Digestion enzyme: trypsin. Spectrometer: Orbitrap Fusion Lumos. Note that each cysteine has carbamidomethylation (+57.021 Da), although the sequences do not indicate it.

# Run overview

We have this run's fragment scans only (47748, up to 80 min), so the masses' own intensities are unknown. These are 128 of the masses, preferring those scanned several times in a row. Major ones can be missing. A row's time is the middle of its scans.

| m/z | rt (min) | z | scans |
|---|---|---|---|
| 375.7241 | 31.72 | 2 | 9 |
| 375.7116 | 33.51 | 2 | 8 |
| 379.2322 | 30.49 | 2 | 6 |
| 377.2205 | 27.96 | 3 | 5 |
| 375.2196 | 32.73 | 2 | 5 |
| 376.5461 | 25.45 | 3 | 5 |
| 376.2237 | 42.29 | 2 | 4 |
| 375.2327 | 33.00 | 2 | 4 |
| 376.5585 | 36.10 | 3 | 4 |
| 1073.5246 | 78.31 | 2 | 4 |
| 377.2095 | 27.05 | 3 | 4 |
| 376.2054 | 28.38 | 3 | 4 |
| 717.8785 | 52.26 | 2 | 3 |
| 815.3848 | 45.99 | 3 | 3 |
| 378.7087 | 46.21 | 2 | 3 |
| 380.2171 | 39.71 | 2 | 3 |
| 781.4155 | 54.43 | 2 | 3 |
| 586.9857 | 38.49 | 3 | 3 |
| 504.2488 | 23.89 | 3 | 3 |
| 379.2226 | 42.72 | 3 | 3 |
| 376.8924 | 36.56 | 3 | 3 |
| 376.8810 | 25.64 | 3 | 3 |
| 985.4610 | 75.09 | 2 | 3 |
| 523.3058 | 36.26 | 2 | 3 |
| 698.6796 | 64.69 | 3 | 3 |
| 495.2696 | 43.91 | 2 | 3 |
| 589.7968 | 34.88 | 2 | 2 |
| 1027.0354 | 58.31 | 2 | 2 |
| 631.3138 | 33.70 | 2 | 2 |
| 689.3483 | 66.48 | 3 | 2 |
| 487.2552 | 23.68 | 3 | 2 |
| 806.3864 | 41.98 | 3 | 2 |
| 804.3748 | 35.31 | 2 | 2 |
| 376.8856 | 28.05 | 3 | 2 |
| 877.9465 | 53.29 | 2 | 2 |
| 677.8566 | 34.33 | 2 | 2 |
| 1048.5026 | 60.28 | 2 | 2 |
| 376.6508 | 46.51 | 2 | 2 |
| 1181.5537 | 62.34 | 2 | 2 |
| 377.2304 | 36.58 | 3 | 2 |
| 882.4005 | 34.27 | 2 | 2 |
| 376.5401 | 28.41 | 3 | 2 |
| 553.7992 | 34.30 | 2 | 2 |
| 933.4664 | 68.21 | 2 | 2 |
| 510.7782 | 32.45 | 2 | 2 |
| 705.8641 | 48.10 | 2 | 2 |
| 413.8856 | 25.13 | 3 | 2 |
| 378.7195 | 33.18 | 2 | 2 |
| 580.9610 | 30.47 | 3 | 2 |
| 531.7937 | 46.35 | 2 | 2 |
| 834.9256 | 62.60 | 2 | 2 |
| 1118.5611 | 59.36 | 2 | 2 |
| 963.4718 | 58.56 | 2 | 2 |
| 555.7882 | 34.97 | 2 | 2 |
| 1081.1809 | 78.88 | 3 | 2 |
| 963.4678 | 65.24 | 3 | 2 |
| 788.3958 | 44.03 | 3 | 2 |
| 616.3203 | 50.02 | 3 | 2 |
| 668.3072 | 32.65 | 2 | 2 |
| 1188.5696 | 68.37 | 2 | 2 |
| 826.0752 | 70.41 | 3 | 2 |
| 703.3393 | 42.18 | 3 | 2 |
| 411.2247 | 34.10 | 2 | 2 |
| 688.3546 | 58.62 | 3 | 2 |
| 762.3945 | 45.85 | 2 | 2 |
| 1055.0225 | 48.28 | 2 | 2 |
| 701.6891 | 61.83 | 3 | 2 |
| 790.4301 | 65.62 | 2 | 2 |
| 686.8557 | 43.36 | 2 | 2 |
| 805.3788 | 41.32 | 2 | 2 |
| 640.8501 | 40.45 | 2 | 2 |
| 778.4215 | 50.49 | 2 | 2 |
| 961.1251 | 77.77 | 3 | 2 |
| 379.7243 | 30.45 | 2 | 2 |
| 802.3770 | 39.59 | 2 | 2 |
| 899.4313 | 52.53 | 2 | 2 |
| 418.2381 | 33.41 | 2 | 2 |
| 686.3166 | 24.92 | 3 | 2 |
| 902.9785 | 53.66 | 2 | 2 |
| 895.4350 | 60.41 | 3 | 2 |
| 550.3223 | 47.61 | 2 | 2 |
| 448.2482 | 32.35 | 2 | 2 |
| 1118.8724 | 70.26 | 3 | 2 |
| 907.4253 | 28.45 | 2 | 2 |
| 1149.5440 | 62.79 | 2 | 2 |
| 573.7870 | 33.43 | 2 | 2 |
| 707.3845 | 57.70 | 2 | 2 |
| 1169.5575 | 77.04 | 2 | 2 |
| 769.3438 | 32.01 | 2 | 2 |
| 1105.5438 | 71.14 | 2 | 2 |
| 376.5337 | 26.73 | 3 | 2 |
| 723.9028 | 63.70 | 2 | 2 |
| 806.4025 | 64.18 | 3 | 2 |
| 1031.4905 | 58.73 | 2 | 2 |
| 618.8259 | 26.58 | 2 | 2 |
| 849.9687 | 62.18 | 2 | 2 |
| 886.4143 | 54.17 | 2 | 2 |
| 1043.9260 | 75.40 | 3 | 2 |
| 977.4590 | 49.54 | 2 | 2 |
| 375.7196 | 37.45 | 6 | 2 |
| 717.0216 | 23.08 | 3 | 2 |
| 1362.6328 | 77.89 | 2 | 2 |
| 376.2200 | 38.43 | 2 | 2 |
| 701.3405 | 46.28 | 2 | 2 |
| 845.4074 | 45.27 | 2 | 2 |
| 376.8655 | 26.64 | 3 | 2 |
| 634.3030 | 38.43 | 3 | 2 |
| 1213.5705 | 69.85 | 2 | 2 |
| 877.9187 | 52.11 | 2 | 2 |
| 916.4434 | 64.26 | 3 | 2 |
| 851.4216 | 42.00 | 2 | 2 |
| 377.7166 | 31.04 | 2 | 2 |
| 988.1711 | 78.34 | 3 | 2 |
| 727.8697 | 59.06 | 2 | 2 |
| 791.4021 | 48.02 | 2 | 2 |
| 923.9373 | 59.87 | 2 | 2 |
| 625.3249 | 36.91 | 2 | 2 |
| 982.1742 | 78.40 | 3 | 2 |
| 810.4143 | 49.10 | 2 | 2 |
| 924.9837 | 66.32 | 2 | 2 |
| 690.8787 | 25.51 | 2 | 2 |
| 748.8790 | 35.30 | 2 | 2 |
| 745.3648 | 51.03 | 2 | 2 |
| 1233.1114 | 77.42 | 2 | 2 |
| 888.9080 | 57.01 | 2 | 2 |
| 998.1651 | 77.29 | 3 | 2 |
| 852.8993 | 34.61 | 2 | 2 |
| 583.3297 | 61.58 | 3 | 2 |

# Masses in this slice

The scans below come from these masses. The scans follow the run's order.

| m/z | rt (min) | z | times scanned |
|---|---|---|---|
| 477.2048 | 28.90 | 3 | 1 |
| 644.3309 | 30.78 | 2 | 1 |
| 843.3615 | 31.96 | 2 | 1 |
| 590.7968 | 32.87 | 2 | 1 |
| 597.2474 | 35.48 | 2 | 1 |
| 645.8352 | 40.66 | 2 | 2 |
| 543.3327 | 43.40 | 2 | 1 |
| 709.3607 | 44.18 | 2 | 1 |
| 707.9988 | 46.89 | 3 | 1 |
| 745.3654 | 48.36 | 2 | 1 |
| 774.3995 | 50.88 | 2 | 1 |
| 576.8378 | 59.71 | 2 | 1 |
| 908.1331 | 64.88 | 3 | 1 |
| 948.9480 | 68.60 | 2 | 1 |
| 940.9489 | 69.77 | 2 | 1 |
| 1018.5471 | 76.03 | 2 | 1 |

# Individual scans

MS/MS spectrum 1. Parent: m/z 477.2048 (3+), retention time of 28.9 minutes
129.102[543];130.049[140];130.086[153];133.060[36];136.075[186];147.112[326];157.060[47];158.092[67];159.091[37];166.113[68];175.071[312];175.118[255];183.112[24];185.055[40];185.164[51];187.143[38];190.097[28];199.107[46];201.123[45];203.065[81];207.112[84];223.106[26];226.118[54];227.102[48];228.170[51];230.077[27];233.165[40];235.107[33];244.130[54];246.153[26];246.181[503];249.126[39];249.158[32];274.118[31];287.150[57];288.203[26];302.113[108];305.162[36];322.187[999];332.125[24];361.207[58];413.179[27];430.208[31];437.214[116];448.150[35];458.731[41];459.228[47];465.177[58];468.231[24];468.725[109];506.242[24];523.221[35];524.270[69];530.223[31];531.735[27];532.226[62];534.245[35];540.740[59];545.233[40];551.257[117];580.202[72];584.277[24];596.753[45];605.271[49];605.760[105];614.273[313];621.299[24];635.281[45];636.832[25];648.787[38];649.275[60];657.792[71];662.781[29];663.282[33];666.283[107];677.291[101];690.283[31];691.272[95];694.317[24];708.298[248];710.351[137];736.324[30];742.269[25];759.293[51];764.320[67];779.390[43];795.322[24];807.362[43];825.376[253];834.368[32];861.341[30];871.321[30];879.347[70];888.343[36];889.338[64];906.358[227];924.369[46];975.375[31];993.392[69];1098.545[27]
Annotated peaks: 158.092 y1-NH3+, 175.071 a2+, 175.118 y1+, 185.055 b2-H2O+, 203.065 b2+, 207.112 int(SF-CO), 230.077 int(DN), 235.107 int(SF), 305.162 y2-NH3+, 322.187 y2+, 332.125 b3-H2O+, 437.214 y3+, 530.223 int(REED), 531.735 y8-H2O++, 532.226 y8-NH3++, 540.740 y8++, 551.257 y4+, 605.271 y9-H2O++, 605.760 y9-NH3++, 614.273 y9++, 635.281 b5+, 648.787 y10-H2O++, 649.275 y10-NH3++, 657.792 y10++, 666.283 y5+, 736.324 a6+, 764.320 b6+, 795.322 y6+, 861.341 b7-H2O+, 879.347 b7+, 906.358 y7-H2O+, 924.369 y7+, 975.375 b8-H2O+, 993.392 b8+
Leading candidate: DSFREEDNDFR (confidence 0.99)
Likely interfering peptide: KDWYDVK (2+), giving 147.112 y1+, 244.130 b2+, 246.181 y2+, 361.207 y3+, 430.208 b3+, 524.270 y4+, 708.298 b5+, 710.351 y5+, 807.362 b6+, 825.376 y6+

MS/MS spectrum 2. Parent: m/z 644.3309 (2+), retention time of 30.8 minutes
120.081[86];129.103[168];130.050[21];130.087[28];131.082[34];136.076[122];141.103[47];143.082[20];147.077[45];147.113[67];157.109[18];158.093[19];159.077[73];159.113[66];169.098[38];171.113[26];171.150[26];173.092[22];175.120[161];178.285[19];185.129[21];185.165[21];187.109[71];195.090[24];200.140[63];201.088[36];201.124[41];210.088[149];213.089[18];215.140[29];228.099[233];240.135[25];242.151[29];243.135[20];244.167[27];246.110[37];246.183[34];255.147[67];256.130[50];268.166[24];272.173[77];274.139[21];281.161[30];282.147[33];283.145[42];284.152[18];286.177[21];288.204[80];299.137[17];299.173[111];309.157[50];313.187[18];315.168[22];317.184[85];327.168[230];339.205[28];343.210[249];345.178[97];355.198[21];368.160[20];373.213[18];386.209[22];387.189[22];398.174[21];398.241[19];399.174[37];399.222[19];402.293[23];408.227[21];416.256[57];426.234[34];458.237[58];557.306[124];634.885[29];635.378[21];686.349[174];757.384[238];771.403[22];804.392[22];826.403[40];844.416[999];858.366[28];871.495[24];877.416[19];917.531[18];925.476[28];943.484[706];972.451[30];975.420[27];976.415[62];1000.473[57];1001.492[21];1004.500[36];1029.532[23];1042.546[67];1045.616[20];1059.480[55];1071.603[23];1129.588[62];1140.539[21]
Annotated peaks: 131.082 a2+, 141.103 int(AP-CO), 157.109 y1-H2O+, 158.093 y1-NH3+, 159.077 b2+, 159.113 int(SV-CO), 169.098 int(AP), 173.092 int(AE-CO), 175.120 y1+, 187.109 int(SV), 201.088 int(AE), 228.099 b3-H2O+, 246.110 b3+, 255.147 y2-NH3+, 256.130 int(SSV-H2O), 268.166 int(SVV-H2O), 272.173 y2+, 274.139 int(SSV), 286.177 int(SVV), 317.184 a4+, 327.168 b4-H2O+, 343.210 y3+, 345.178 b4+, 373.213 int(SSVV), 387.189 int(VSAE), 426.234 b5-H2O+, 458.237 y4+, 557.306 y5+, 686.349 y6+, 757.384 y7+, 826.403 y8-H2O+, 844.416 y8+, 925.476 y9-H2O+, 943.484 y9+, 1129.588 y11+
Leading candidate: ASSVVSAEVDAPR (confidence 0.99)

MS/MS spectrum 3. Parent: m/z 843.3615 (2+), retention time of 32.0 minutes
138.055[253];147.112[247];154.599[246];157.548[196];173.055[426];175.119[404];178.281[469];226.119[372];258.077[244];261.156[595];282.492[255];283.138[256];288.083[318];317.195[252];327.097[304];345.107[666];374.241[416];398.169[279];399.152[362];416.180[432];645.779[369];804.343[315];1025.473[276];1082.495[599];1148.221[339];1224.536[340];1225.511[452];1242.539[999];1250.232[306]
Annotated peaks: 147.112 y1+, 173.055 b2+, 261.156 y2+, 288.083 b3+, 327.097 b4-H2O+, 345.107 b4+, 374.241 y3+, 1025.473 y9+, 1082.495 y10+, 1224.536 y11-H2O+, 1225.511 y11-NH3+, 1242.539 y11+
Leading candidate: DGDGVCGSDGQTYINK (confidence 0.99)

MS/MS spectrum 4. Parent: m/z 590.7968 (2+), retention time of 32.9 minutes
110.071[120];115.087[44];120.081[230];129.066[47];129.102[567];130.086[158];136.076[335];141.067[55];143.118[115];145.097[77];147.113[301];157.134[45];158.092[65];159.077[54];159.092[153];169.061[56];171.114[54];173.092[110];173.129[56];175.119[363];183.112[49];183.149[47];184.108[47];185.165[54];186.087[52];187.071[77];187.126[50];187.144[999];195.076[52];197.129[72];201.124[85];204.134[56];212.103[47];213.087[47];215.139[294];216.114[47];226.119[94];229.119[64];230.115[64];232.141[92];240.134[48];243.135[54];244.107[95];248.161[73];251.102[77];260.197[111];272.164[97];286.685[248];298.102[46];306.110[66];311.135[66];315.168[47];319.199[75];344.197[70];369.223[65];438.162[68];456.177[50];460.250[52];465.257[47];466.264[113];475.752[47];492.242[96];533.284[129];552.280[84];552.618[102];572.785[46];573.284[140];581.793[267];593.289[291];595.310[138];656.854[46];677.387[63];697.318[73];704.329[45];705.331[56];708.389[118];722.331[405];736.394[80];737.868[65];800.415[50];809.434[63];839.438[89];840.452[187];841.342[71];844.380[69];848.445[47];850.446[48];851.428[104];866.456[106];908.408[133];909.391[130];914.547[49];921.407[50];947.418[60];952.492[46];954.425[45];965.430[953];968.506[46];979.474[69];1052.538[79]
Annotated peaks: 120.081 F immonium, 129.102 y1-H2O+, 130.086 y1-NH3+, 147.113 y1+, 158.092 a2+, 169.061 b2-NH3+, 186.087 b2+, 248.161 y2+, 298.102 b3-NH3+, 319.199 y3+, 456.177 b5-NH3+, 466.264 y4+, 581.793 p-H2O++, 595.310 y5+, 697.318 b7-H2O+, 708.389 y6+, 809.434 y7+, 844.380 b8-H2O+, 848.445 y8-H2O+, 866.456 y8+, 1052.538 y10+
Leading candidate: QGEGTLEFATK (confidence 0.99)

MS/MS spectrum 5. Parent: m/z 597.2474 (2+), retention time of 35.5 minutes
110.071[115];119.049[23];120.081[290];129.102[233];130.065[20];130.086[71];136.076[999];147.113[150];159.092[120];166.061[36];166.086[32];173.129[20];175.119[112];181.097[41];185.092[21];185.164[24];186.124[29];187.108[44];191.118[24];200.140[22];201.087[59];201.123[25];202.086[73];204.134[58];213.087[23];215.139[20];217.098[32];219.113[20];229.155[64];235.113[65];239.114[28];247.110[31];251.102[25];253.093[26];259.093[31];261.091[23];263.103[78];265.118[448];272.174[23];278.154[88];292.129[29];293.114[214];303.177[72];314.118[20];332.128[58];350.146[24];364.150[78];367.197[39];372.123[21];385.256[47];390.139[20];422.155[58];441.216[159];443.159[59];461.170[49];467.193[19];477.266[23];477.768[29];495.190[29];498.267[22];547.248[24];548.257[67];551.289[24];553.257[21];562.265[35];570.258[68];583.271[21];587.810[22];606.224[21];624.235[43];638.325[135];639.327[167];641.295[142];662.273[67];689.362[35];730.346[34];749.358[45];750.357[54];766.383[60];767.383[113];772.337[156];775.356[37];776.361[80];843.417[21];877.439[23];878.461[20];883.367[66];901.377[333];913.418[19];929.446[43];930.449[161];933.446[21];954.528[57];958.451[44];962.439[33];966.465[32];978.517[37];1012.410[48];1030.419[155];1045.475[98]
Annotated peaks: 120.081 F immonium, 129.102 y1-H2O+, 130.086 y1-NH3+, 136.076 Y immonium, 147.113 y1+, 201.087 int(AE), 259.093 int(EE), 261.091 int(EM), 265.118 a2+, 293.114 b2+, 314.118 int(EMA-H2O), 332.128 int(EMA), 422.155 b3+, 441.216 y3+, 461.170 int(EEMA), 495.190 int(AEFM[Oxidation]), 570.258 y4+, 606.224 b5-H2O+, 624.235 b5+, 641.295 y5+, 772.337 y6+, 883.367 y7-H2O+, 901.377 y7+, 1012.410 y8-H2O+, 1030.419 y8+
Leading candidate: YEEMAEFM[Oxidation]K (confidence 0.99)

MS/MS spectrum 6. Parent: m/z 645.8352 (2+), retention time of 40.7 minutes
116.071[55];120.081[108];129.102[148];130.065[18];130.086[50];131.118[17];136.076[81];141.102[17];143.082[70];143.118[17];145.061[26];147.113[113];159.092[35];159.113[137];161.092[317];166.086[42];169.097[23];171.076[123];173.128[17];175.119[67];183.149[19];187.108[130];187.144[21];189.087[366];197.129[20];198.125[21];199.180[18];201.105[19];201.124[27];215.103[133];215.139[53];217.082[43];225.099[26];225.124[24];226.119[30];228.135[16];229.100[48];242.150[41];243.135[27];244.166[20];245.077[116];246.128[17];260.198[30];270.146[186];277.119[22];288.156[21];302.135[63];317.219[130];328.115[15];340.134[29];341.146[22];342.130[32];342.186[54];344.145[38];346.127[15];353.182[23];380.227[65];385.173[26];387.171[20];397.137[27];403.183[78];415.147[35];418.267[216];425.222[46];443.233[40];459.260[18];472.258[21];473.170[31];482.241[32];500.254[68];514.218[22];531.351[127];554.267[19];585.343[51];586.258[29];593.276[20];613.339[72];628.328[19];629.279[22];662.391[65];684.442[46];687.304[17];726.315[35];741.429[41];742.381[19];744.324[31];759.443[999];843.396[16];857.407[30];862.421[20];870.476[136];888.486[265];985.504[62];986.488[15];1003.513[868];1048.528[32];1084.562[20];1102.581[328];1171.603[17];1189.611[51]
Annotated peaks: 129.102 y1-H2O+, 130.086 y1-NH3+, 147.113 y1+, 159.113 int(SV-CO), 161.092 a2+, 169.097 int(SV-H2O), 171.076 b2-H2O+, 187.108 int(SV), 187.144 int(LT-CO), 189.087 b2+, 197.129 int(LT-H2O), 201.105 int(PM-CO), 215.103 int(VN[Deamidated]), 215.139 int(LT), 217.082 int(N[Deamidated]E-CO), 229.100 int(PM), 245.077 int(N[Deamidated]E), 260.198 y2+, 270.146 b3-H2O+, 288.156 b3+, 302.135 int(SVN[Deamidated]), 317.219 y3+, 342.130 int(N[Deamidated]EP), 342.186 int(PML), 344.145 int(VN[Deamidated]E), 380.227 y7++, 385.173 b4-H2O+, 403.183 b4+, 418.267 y4+, 443.233 int(PMLT), 473.170 int(N[Deamidated]EPM), 500.254 int(PMLTG), 514.218 b5-H2O+, 531.351 y5+, 613.339 int(PMLTGI), 629.279 b6+, 662.391 y6+, 741.429 y7-H2O+, 759.443 y7+, 870.476 y8-H2O+, 888.486 y8+, 985.504 y9-H2O+, 986.488 y9-NH3+, 1003.513 y9+, 1084.562 y10-H2O+, 1102.581 y10+, 1171.603 y11-H2O+, 1189.611 y11+
Leading candidate: TSVN[Deamidated]EPMLTGIK (confidence 0.99)

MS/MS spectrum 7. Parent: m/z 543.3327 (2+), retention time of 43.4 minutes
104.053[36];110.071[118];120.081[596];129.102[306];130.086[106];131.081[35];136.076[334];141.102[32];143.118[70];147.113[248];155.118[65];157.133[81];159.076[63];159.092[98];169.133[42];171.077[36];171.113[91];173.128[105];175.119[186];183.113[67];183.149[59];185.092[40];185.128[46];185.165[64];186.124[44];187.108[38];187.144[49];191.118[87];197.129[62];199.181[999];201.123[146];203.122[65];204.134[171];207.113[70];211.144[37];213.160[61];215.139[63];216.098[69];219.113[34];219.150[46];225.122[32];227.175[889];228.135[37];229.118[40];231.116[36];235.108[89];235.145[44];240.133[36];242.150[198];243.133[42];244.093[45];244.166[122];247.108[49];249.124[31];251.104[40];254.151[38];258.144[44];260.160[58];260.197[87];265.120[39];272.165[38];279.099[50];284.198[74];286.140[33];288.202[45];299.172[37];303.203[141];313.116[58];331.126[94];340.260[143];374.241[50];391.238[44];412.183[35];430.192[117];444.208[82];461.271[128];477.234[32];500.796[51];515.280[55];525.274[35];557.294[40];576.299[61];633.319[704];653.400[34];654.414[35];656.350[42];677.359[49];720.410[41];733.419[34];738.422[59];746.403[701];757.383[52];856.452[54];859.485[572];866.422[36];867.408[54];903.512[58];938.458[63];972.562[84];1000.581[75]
Annotated peaks: 129.102 y1-H2O+, 130.086 y1-NH3+, 131.081 int(SA-CO), 143.118 int(IG-CO), 147.113 y1+, 159.076 int(SA), 171.113 int(IG), 186.124 y2-H2O+, 187.108 y2-NH3+, 199.181 a2+, 204.134 y2+, 227.175 b2+, 228.135 int(AVG), 240.133 int(SAV-H2O), 258.144 int(SAV), 284.198 int(IIG), 286.140 int(IGN[Deamidated]), 303.203 y3+, 331.126 int(GN[Deamidated]SA), 340.260 b3+, 374.241 y4+, 461.271 y5+, 576.299 y6+, 633.319 y7+, 746.403 y8+, 859.485 y9+
Leading candidate: LLIIGN[Deamidated]SAVGK (confidence 0.98)

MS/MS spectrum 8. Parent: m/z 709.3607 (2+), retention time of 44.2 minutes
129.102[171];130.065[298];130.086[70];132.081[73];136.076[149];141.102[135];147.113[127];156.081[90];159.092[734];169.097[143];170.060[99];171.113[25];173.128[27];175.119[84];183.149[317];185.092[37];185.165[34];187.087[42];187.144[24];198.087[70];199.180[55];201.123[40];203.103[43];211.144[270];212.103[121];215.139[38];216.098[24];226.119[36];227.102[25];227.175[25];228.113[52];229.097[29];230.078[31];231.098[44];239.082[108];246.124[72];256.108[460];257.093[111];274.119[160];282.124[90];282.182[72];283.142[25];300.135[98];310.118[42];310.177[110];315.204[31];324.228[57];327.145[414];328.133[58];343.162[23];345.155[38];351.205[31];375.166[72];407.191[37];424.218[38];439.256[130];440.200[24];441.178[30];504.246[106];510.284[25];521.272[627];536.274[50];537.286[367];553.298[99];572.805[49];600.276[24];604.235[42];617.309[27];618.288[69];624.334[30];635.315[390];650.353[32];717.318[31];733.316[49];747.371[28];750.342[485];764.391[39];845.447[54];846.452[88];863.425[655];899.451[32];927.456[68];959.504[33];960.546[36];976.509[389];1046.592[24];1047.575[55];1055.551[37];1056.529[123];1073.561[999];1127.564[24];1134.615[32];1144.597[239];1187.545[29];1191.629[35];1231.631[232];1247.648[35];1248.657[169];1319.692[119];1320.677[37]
Annotated peaks: 129.102 y1-H2O+, 130.086 y1-NH3+, 136.076 Y immonium, 141.102 int(AP-CO), 147.113 y1+, 159.092 W immonium, 169.097 int(AP), 183.149 int(PL-CO), 199.180 int(LI-CO), 211.144 int(PL), 212.103 int(NP), 227.175 int(LI), 230.078 int(DN), 246.124 a2+, 256.108 b2-H2O+, 274.119 b2+, 282.182 int(APL), 310.177 y2+, 324.228 int(PLI), 327.145 b3-H2O+, 343.162 int(IDN), 345.155 b3+, 375.166 int(PNY), 407.191 y3-NH3+, 424.218 y3+, 439.256 int(PLID), 504.246 y4-NH3+, 521.272 y4+, 537.286 y9++, 553.298 int(PLIDN), 572.805 y10++, 618.288 y5-NH3+, 635.315 y5+, 650.353 int(PLIDNP), 733.316 y6-NH3+, 750.342 y6+, 863.425 y7+, 976.509 y8+, 1055.551 y9-H2O+, 1056.529 y9-NH3+, 1073.561 y9+, 1127.564 y10-NH3+, 1144.597 y10+, 1231.631 y11+
Leading candidate: WSAPLIDNPNYK (confidence 0.99)

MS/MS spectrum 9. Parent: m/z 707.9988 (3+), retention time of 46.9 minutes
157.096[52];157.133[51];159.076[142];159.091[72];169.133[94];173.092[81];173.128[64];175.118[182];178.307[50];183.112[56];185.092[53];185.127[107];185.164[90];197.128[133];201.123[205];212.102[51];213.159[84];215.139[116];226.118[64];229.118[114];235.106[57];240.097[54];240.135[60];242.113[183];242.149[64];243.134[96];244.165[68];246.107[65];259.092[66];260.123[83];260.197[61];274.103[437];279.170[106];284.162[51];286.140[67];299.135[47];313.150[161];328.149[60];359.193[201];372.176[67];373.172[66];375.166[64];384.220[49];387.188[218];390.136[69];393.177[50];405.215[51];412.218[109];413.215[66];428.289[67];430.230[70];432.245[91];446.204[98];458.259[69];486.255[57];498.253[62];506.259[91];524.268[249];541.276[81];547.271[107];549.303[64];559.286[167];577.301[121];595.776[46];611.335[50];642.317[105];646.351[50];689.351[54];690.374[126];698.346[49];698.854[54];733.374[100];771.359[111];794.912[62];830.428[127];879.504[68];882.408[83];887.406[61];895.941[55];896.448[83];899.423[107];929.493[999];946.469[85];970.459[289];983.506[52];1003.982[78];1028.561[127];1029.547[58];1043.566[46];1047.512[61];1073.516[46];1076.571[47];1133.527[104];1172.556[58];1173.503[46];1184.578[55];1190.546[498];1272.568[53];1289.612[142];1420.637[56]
Annotated peaks: 159.076 b2+, 242.113 b3-H2O+, 260.123 b3+, 313.150 b4-H2O+, 372.176 int(IEE), 390.136 int(EEM), 413.215 y3+, 541.276 y4+, 595.776 y10++, 642.317 y5+, 771.359 y6+, 882.408 y7-NH3+, 887.406 y15-H2O++, 899.423 y7+, 970.459 y8+, 1133.527 y9+, 1172.556 y10-H2O+, 1173.503 y10-NH3+, 1190.546 y10+, 1272.568 y11-NH3+, 1289.612 y11+, 1420.637 y12+
Leading candidate: SATAIEEMVGYAQETQHEK (confidence 0.99)

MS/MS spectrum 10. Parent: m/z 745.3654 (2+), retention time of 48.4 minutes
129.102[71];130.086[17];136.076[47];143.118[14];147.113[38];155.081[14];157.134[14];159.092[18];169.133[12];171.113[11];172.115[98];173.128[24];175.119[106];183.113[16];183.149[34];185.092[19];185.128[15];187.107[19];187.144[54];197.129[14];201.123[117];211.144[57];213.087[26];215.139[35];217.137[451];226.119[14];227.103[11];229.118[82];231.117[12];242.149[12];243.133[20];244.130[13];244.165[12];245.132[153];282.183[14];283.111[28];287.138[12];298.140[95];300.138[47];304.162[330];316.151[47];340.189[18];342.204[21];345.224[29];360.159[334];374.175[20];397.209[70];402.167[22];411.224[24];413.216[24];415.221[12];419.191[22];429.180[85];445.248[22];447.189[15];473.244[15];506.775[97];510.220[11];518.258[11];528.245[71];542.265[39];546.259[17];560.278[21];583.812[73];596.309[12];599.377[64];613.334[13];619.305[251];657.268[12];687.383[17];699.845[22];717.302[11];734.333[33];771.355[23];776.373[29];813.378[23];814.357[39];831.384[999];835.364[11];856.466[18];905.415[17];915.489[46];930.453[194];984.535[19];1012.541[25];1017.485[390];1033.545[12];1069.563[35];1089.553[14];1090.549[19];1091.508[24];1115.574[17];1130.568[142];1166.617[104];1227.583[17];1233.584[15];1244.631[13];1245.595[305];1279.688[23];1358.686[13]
Annotated peaks: 169.133 int(VP-CO), 173.128 int(LS-CO), 175.119 y1+, 183.113 int(LS-H2O), 185.092 int(PD-CO), 187.107 int(SV), 197.129 int(VP), 201.123 int(LS), 213.087 int(PD), 217.137 a2+, 229.118 int(IN[Deamidated]), 245.132 b2+, 287.138 y2-NH3+, 298.140 int(N[Deamidated]LS-H2O), 304.162 y2+, 316.151 int(N[Deamidated]LS), 342.204 int(IN[Deamidated]L), 360.159 b3+, 402.167 y3-NH3+, 415.221 int(N[Deamidated]LSV), 419.191 y3+, 445.248 a4+, 473.244 b4+, 518.258 y4+, 542.265 b5-H2O+, 560.278 b5+, 619.305 y5+, 717.302 y6-NH3+, 734.333 y6+, 813.378 y7-H2O+, 814.357 y7-NH3+, 831.384 y7+, 930.453 y8+, 1017.485 y9+, 1130.568 y10+, 1227.583 y11-H2O+, 1245.595 y11+, 1358.686 y12+
Leading candidate: MIN[Deamidated]LSVPDTVDER (confidence 0.99)

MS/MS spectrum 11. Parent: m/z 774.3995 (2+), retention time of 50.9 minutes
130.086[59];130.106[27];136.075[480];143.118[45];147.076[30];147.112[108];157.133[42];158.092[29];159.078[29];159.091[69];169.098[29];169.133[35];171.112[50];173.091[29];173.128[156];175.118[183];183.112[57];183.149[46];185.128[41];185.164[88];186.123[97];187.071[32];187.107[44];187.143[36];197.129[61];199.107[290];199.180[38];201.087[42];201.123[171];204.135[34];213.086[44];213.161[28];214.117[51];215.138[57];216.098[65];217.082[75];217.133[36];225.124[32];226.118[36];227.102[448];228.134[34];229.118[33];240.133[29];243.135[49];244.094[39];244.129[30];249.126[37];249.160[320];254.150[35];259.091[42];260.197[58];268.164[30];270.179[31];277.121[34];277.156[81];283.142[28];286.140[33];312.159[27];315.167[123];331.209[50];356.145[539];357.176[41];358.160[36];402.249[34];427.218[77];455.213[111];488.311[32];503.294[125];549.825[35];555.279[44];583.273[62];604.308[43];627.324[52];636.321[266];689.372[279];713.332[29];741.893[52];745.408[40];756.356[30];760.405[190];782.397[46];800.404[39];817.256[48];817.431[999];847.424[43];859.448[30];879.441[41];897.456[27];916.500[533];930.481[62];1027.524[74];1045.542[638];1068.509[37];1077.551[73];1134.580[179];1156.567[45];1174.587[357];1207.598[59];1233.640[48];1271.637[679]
Annotated peaks: 136.075 Y immonium, 158.092 y1-NH3+, 159.091 W immonium, 173.091 int(TA), 175.118 y1+, 199.107 int(PE-CO), 201.123 int(EV-CO), 227.102 int(PE), 228.134 int(VGA), 229.118 int(EV), 249.160 a2+, 259.091 int(EE), 277.156 b2+, 286.140 int(EVG), 331.209 y3+, 356.145 int(PEE), 357.176 int(EVGA), 358.160 int(EEV), 402.249 y4+, 455.213 int(PEEV), 503.294 y5+, 583.273 int(PEEVGA), 636.321 y12++, 689.372 y6+, 760.405 y7+, 800.404 y8-NH3+, 817.431 y8+, 916.500 y9+, 1027.524 y10-H2O+, 1045.542 y10+, 1156.567 y11-H2O+, 1174.587 y11+, 1271.637 y12+
Leading candidate: YLPEEVGAWTAGVR (confidence 0.99)

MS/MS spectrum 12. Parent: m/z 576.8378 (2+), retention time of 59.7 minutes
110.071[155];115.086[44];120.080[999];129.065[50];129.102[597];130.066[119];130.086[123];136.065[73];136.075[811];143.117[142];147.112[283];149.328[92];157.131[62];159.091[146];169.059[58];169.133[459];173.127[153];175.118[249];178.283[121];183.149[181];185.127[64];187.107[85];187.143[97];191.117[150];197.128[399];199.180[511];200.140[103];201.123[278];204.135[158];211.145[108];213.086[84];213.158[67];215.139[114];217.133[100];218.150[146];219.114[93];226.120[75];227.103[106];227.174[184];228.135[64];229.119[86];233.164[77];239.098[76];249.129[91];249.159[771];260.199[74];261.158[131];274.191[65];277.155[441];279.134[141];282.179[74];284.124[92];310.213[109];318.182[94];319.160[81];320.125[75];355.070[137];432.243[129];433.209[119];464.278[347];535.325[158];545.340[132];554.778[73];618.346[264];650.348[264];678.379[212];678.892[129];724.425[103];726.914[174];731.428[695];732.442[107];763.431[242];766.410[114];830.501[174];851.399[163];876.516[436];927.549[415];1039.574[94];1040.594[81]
Annotated peaks: 120.080 F immonium, 129.102 y1-H2O+, 130.086 y1-NH3+, 136.075 Y immonium, 147.112 y1+, 200.140 y2-H2O+, 201.123 y2-NH3+, 218.150 y2+, 249.159 a2+, 277.155 b2+, 318.182 int(FGL), 320.125 int(DFG), 433.209 int(IDFG), 535.325 y5+, 618.346 b5+, 650.348 y6+, 763.431 y7+, 876.516 y8+, 1039.574 y9+
Leading candidate: LYLIDFGLAK (confidence 0.50); or LYIIDFGLAK (confidence 0.50)

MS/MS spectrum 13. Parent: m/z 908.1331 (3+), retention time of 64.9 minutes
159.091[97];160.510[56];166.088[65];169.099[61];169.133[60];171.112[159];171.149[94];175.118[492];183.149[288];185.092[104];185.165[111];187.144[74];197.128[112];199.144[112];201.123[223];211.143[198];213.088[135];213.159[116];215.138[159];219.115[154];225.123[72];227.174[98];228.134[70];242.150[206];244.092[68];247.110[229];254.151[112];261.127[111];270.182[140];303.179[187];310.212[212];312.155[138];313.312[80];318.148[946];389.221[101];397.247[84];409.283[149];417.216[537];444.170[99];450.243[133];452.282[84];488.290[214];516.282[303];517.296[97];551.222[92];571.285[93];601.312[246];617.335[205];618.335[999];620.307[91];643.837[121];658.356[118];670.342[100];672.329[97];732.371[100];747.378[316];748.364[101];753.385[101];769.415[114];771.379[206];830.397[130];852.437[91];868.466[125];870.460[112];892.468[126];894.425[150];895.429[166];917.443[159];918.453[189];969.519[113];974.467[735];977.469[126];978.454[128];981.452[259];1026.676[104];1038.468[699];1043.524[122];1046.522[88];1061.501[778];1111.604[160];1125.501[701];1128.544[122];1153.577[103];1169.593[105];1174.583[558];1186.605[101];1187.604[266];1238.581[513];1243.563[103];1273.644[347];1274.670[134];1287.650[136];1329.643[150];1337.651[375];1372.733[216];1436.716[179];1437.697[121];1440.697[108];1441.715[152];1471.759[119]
Annotated peaks: 169.099 int(PA), 171.112 b2+, 171.149 int(VV-CO), 175.118 y1+, 183.149 int(PI-CO), 185.092 int(SP), 185.165 int(IV-CO), 199.144 int(VV), 201.123 int(VT), 211.143 int(PI), 213.159 int(IV), 219.115 int(M[Oxidation]V-CO), 247.110 int(M[Oxidation]V), 254.151 b3-CH4SO+, 261.127 int(LM[Oxidation]), 303.179 y2+, 310.212 int(PIV), 318.148 b3+, 389.221 a4+, 397.247 int(SPIV), 409.283 int(PIVV), 417.216 b4+, 450.243 y3+, 488.290 a5+, 516.282 b5+, 601.312 y5-NH3+, 617.335 b6+, 618.335 y5+, 747.378 y6+, 894.425 y7+, 895.429 y7+ M+1, 917.443 y8-CH4SO+, 974.467 y9-CH4SO+, 977.469 b10+, 981.452 y8+, 1038.468 y9+, 1061.501 y10-CH4SO+, 1125.501 y10+, 1153.577 y22++, 1169.593 b12-H2O+, 1174.583 y11-CH4SO+, 1187.604 b12+, 1238.581 y11+, 1273.644 y12-CH4SO+, 1337.651 y12+, 1436.716 y13+
Leading candidate: GLM[Oxidation]VVTGSESPIVVVLSGSM[Oxidation]EPAFQR (confidence 0.99)

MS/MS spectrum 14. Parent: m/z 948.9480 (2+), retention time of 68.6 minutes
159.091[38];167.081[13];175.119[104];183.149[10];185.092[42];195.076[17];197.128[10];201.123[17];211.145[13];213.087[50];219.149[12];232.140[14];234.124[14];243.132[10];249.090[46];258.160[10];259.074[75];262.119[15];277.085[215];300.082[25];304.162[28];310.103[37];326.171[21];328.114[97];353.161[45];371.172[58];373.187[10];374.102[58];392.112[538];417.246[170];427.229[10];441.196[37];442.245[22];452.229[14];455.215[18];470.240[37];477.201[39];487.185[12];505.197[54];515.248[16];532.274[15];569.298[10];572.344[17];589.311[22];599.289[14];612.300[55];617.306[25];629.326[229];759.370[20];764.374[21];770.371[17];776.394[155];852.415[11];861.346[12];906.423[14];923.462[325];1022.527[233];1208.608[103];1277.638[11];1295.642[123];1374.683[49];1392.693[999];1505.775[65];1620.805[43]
Annotated peaks: 159.091 W immonium, 167.081 int(PS-H2O), 175.119 y1+, 183.149 int(LP-CO), 185.092 int(PS), 211.145 int(LP), 213.087 b2-CH4SO+, 243.132 int(VE[Methyl]), 249.090 a2+, 259.074 b2-H2O+, 277.085 b2+, 326.171 int(DLP), 328.114 b3-CH4SO+, 353.161 int(PSW-H2O), 371.172 int(PSW), 373.187 int(SWV), 374.102 b3-H2O+, 392.112 b3+, 417.246 y3+, 441.196 b4-CH4SO+, 455.215 int(EDLP), 470.240 int(PSWV), 477.201 a4+, 487.185 b4-H2O+, 505.197 b4+, 515.248 y4-NH3+, 532.274 y4+, 612.300 y5-NH3+, 617.306 int(PSWVF), 629.326 y5+, 759.370 y6-NH3+, 764.374 int(PSWVFF), 776.394 y6+, 923.462 y7+, 1022.527 y8+, 1208.608 y9+, 1277.638 y10-H2O+, 1295.642 y10+, 1374.683 y11-H2O+, 1392.693 y11+, 1505.775 y12+, 1620.805 y13+
Leading candidate: M[Oxidation]EDLPSWVFFPDVE[Methyl]R (confidence 0.45); or M[Oxidation]EDLPSWVFFPD[Methyl]VER (confidence 0.30); or something else (confidence 0.25)

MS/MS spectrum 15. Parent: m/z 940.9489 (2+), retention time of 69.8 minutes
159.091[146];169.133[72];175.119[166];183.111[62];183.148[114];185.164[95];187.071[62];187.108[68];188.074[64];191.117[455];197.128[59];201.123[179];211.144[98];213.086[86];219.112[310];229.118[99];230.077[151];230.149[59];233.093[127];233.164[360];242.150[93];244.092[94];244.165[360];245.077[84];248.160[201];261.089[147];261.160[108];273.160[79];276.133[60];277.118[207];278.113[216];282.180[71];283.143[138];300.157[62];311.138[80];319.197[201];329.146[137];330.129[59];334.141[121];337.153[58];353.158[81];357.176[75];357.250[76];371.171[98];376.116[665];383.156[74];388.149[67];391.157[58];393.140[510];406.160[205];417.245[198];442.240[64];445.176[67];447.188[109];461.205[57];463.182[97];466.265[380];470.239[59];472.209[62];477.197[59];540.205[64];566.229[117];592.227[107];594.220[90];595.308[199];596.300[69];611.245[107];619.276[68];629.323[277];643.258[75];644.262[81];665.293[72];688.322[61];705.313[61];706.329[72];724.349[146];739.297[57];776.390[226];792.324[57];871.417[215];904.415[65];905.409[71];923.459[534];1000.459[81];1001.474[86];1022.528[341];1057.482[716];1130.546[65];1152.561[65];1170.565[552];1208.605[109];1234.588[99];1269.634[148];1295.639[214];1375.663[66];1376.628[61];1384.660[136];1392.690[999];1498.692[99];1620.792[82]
Annotated peaks: 159.091 W immonium, 175.119 y1+, 233.093 a2+, 261.089 b2+, 353.158 int(PSW-H2O), 371.171 int(PSW), 376.116 b3+, 417.245 y3+, 470.239 int(PSWV), 629.323 y5+, 776.390 y6+, 923.459 y7+, 1022.528 y8+, 1208.605 y9+, 1295.639 y10+, 1375.663 y11-NH3+, 1392.690 y11+, 1620.792 y13+
Leading candidate: MEDLPSWVFFPDVE[Methyl]R (confidence 0.85); or something else (confidence 0.15)
Likely interfering peptide: AFYNDVLGEFEEFATK (2+), giving 219.112 b2+, 248.160 y2+, 319.197 y3+, 466.265 y4+, 595.308 y5+, 611.245 b5+, 724.349 y6+, 871.417 y7+, 1000.459 y8+, 1057.482 y9+, 1170.565 y10+, 1269.634 y11+, 1384.660 y12+, 1498.692 y13+

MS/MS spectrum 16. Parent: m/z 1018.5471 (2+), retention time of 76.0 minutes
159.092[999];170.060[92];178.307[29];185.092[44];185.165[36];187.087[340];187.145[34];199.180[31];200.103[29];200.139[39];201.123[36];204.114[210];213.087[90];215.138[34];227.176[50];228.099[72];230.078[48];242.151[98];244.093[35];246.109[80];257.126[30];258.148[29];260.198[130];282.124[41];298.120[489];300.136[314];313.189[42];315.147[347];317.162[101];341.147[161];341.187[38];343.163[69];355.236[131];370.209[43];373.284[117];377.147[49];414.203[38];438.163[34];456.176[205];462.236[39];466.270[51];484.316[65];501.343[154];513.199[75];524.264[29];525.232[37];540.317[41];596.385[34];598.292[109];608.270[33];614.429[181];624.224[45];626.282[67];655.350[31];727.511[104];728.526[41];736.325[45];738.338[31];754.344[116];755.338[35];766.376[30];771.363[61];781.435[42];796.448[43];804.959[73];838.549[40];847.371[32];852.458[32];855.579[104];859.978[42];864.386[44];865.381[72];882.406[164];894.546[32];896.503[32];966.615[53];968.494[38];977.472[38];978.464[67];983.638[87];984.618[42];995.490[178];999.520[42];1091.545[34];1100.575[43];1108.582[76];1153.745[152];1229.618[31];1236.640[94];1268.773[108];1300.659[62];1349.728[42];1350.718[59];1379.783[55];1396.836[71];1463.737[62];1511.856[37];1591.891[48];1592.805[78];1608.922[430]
Annotated peaks: 159.092 W immonium, 260.198 y2+, 282.124 b2-H2O+, 300.136 b2+, 341.147 int(QPD), 355.236 int(QII), 370.209 int(LQQ), 373.284 y3+, 414.203 int(QDGL), 456.176 int(PDQD), 484.316 y4-NH3+, 501.343 y4+, 513.199 int(PDQDG), 614.429 y5+, 626.282 int(PDQDGL), 727.511 y6+, 796.448 y14-NH3++, 804.959 y14++, 838.549 y7-NH3+, 855.579 y7+, 859.978 y15-H2O++, 966.615 y8-NH3+, 983.638 y8+, 1153.745 y10+, 1268.773 y11+, 1379.783 y12-NH3+, 1396.836 y12+, 1511.856 y13+, 1591.891 y14-NH3+, 1608.922 y14+
Leading candidate: [Acetyl]-AWQPDQDGLQQIIQLLK (confidence 0.99)

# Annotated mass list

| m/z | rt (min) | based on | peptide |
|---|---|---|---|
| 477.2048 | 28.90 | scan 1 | DSFREEDNDFR |
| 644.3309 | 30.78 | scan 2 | ASSVVSAEVDAPR |
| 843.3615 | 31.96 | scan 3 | DGDGVCGSDGQTYINK |
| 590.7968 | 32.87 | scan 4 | QGEGTLEFATK |
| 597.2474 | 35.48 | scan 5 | YEEMAEFM[Oxidation]K |
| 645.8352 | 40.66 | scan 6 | TSVN[Deamidated]EPMLTGIK |
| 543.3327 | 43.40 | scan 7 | LLIIGN[Deamidated]SAVGK |
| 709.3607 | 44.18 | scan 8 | WSAPLIDNPNYK |
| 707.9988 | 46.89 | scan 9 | SATAIEEMVGYAQETQHEK |
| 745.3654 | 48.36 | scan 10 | MIN[Deamidated]LSVPDTVDER |
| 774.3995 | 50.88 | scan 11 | YLPEEVGAWTAGVR |
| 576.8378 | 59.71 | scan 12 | LYLIDFGLAK (I or L uncertain) |
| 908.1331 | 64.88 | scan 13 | GLM[Oxidation]VVTGSESPIVVVLSGSM[Oxidation]EPAFQR |
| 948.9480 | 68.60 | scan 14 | M[Oxidation]EDLPSWVFFPDVE[Methyl]R (only a guess) |
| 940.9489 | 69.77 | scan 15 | MEDLPSWVFFPDVE[Methyl]R |
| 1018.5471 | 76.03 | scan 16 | [Acetyl]-AWQPDQDGLQQIIQLLK |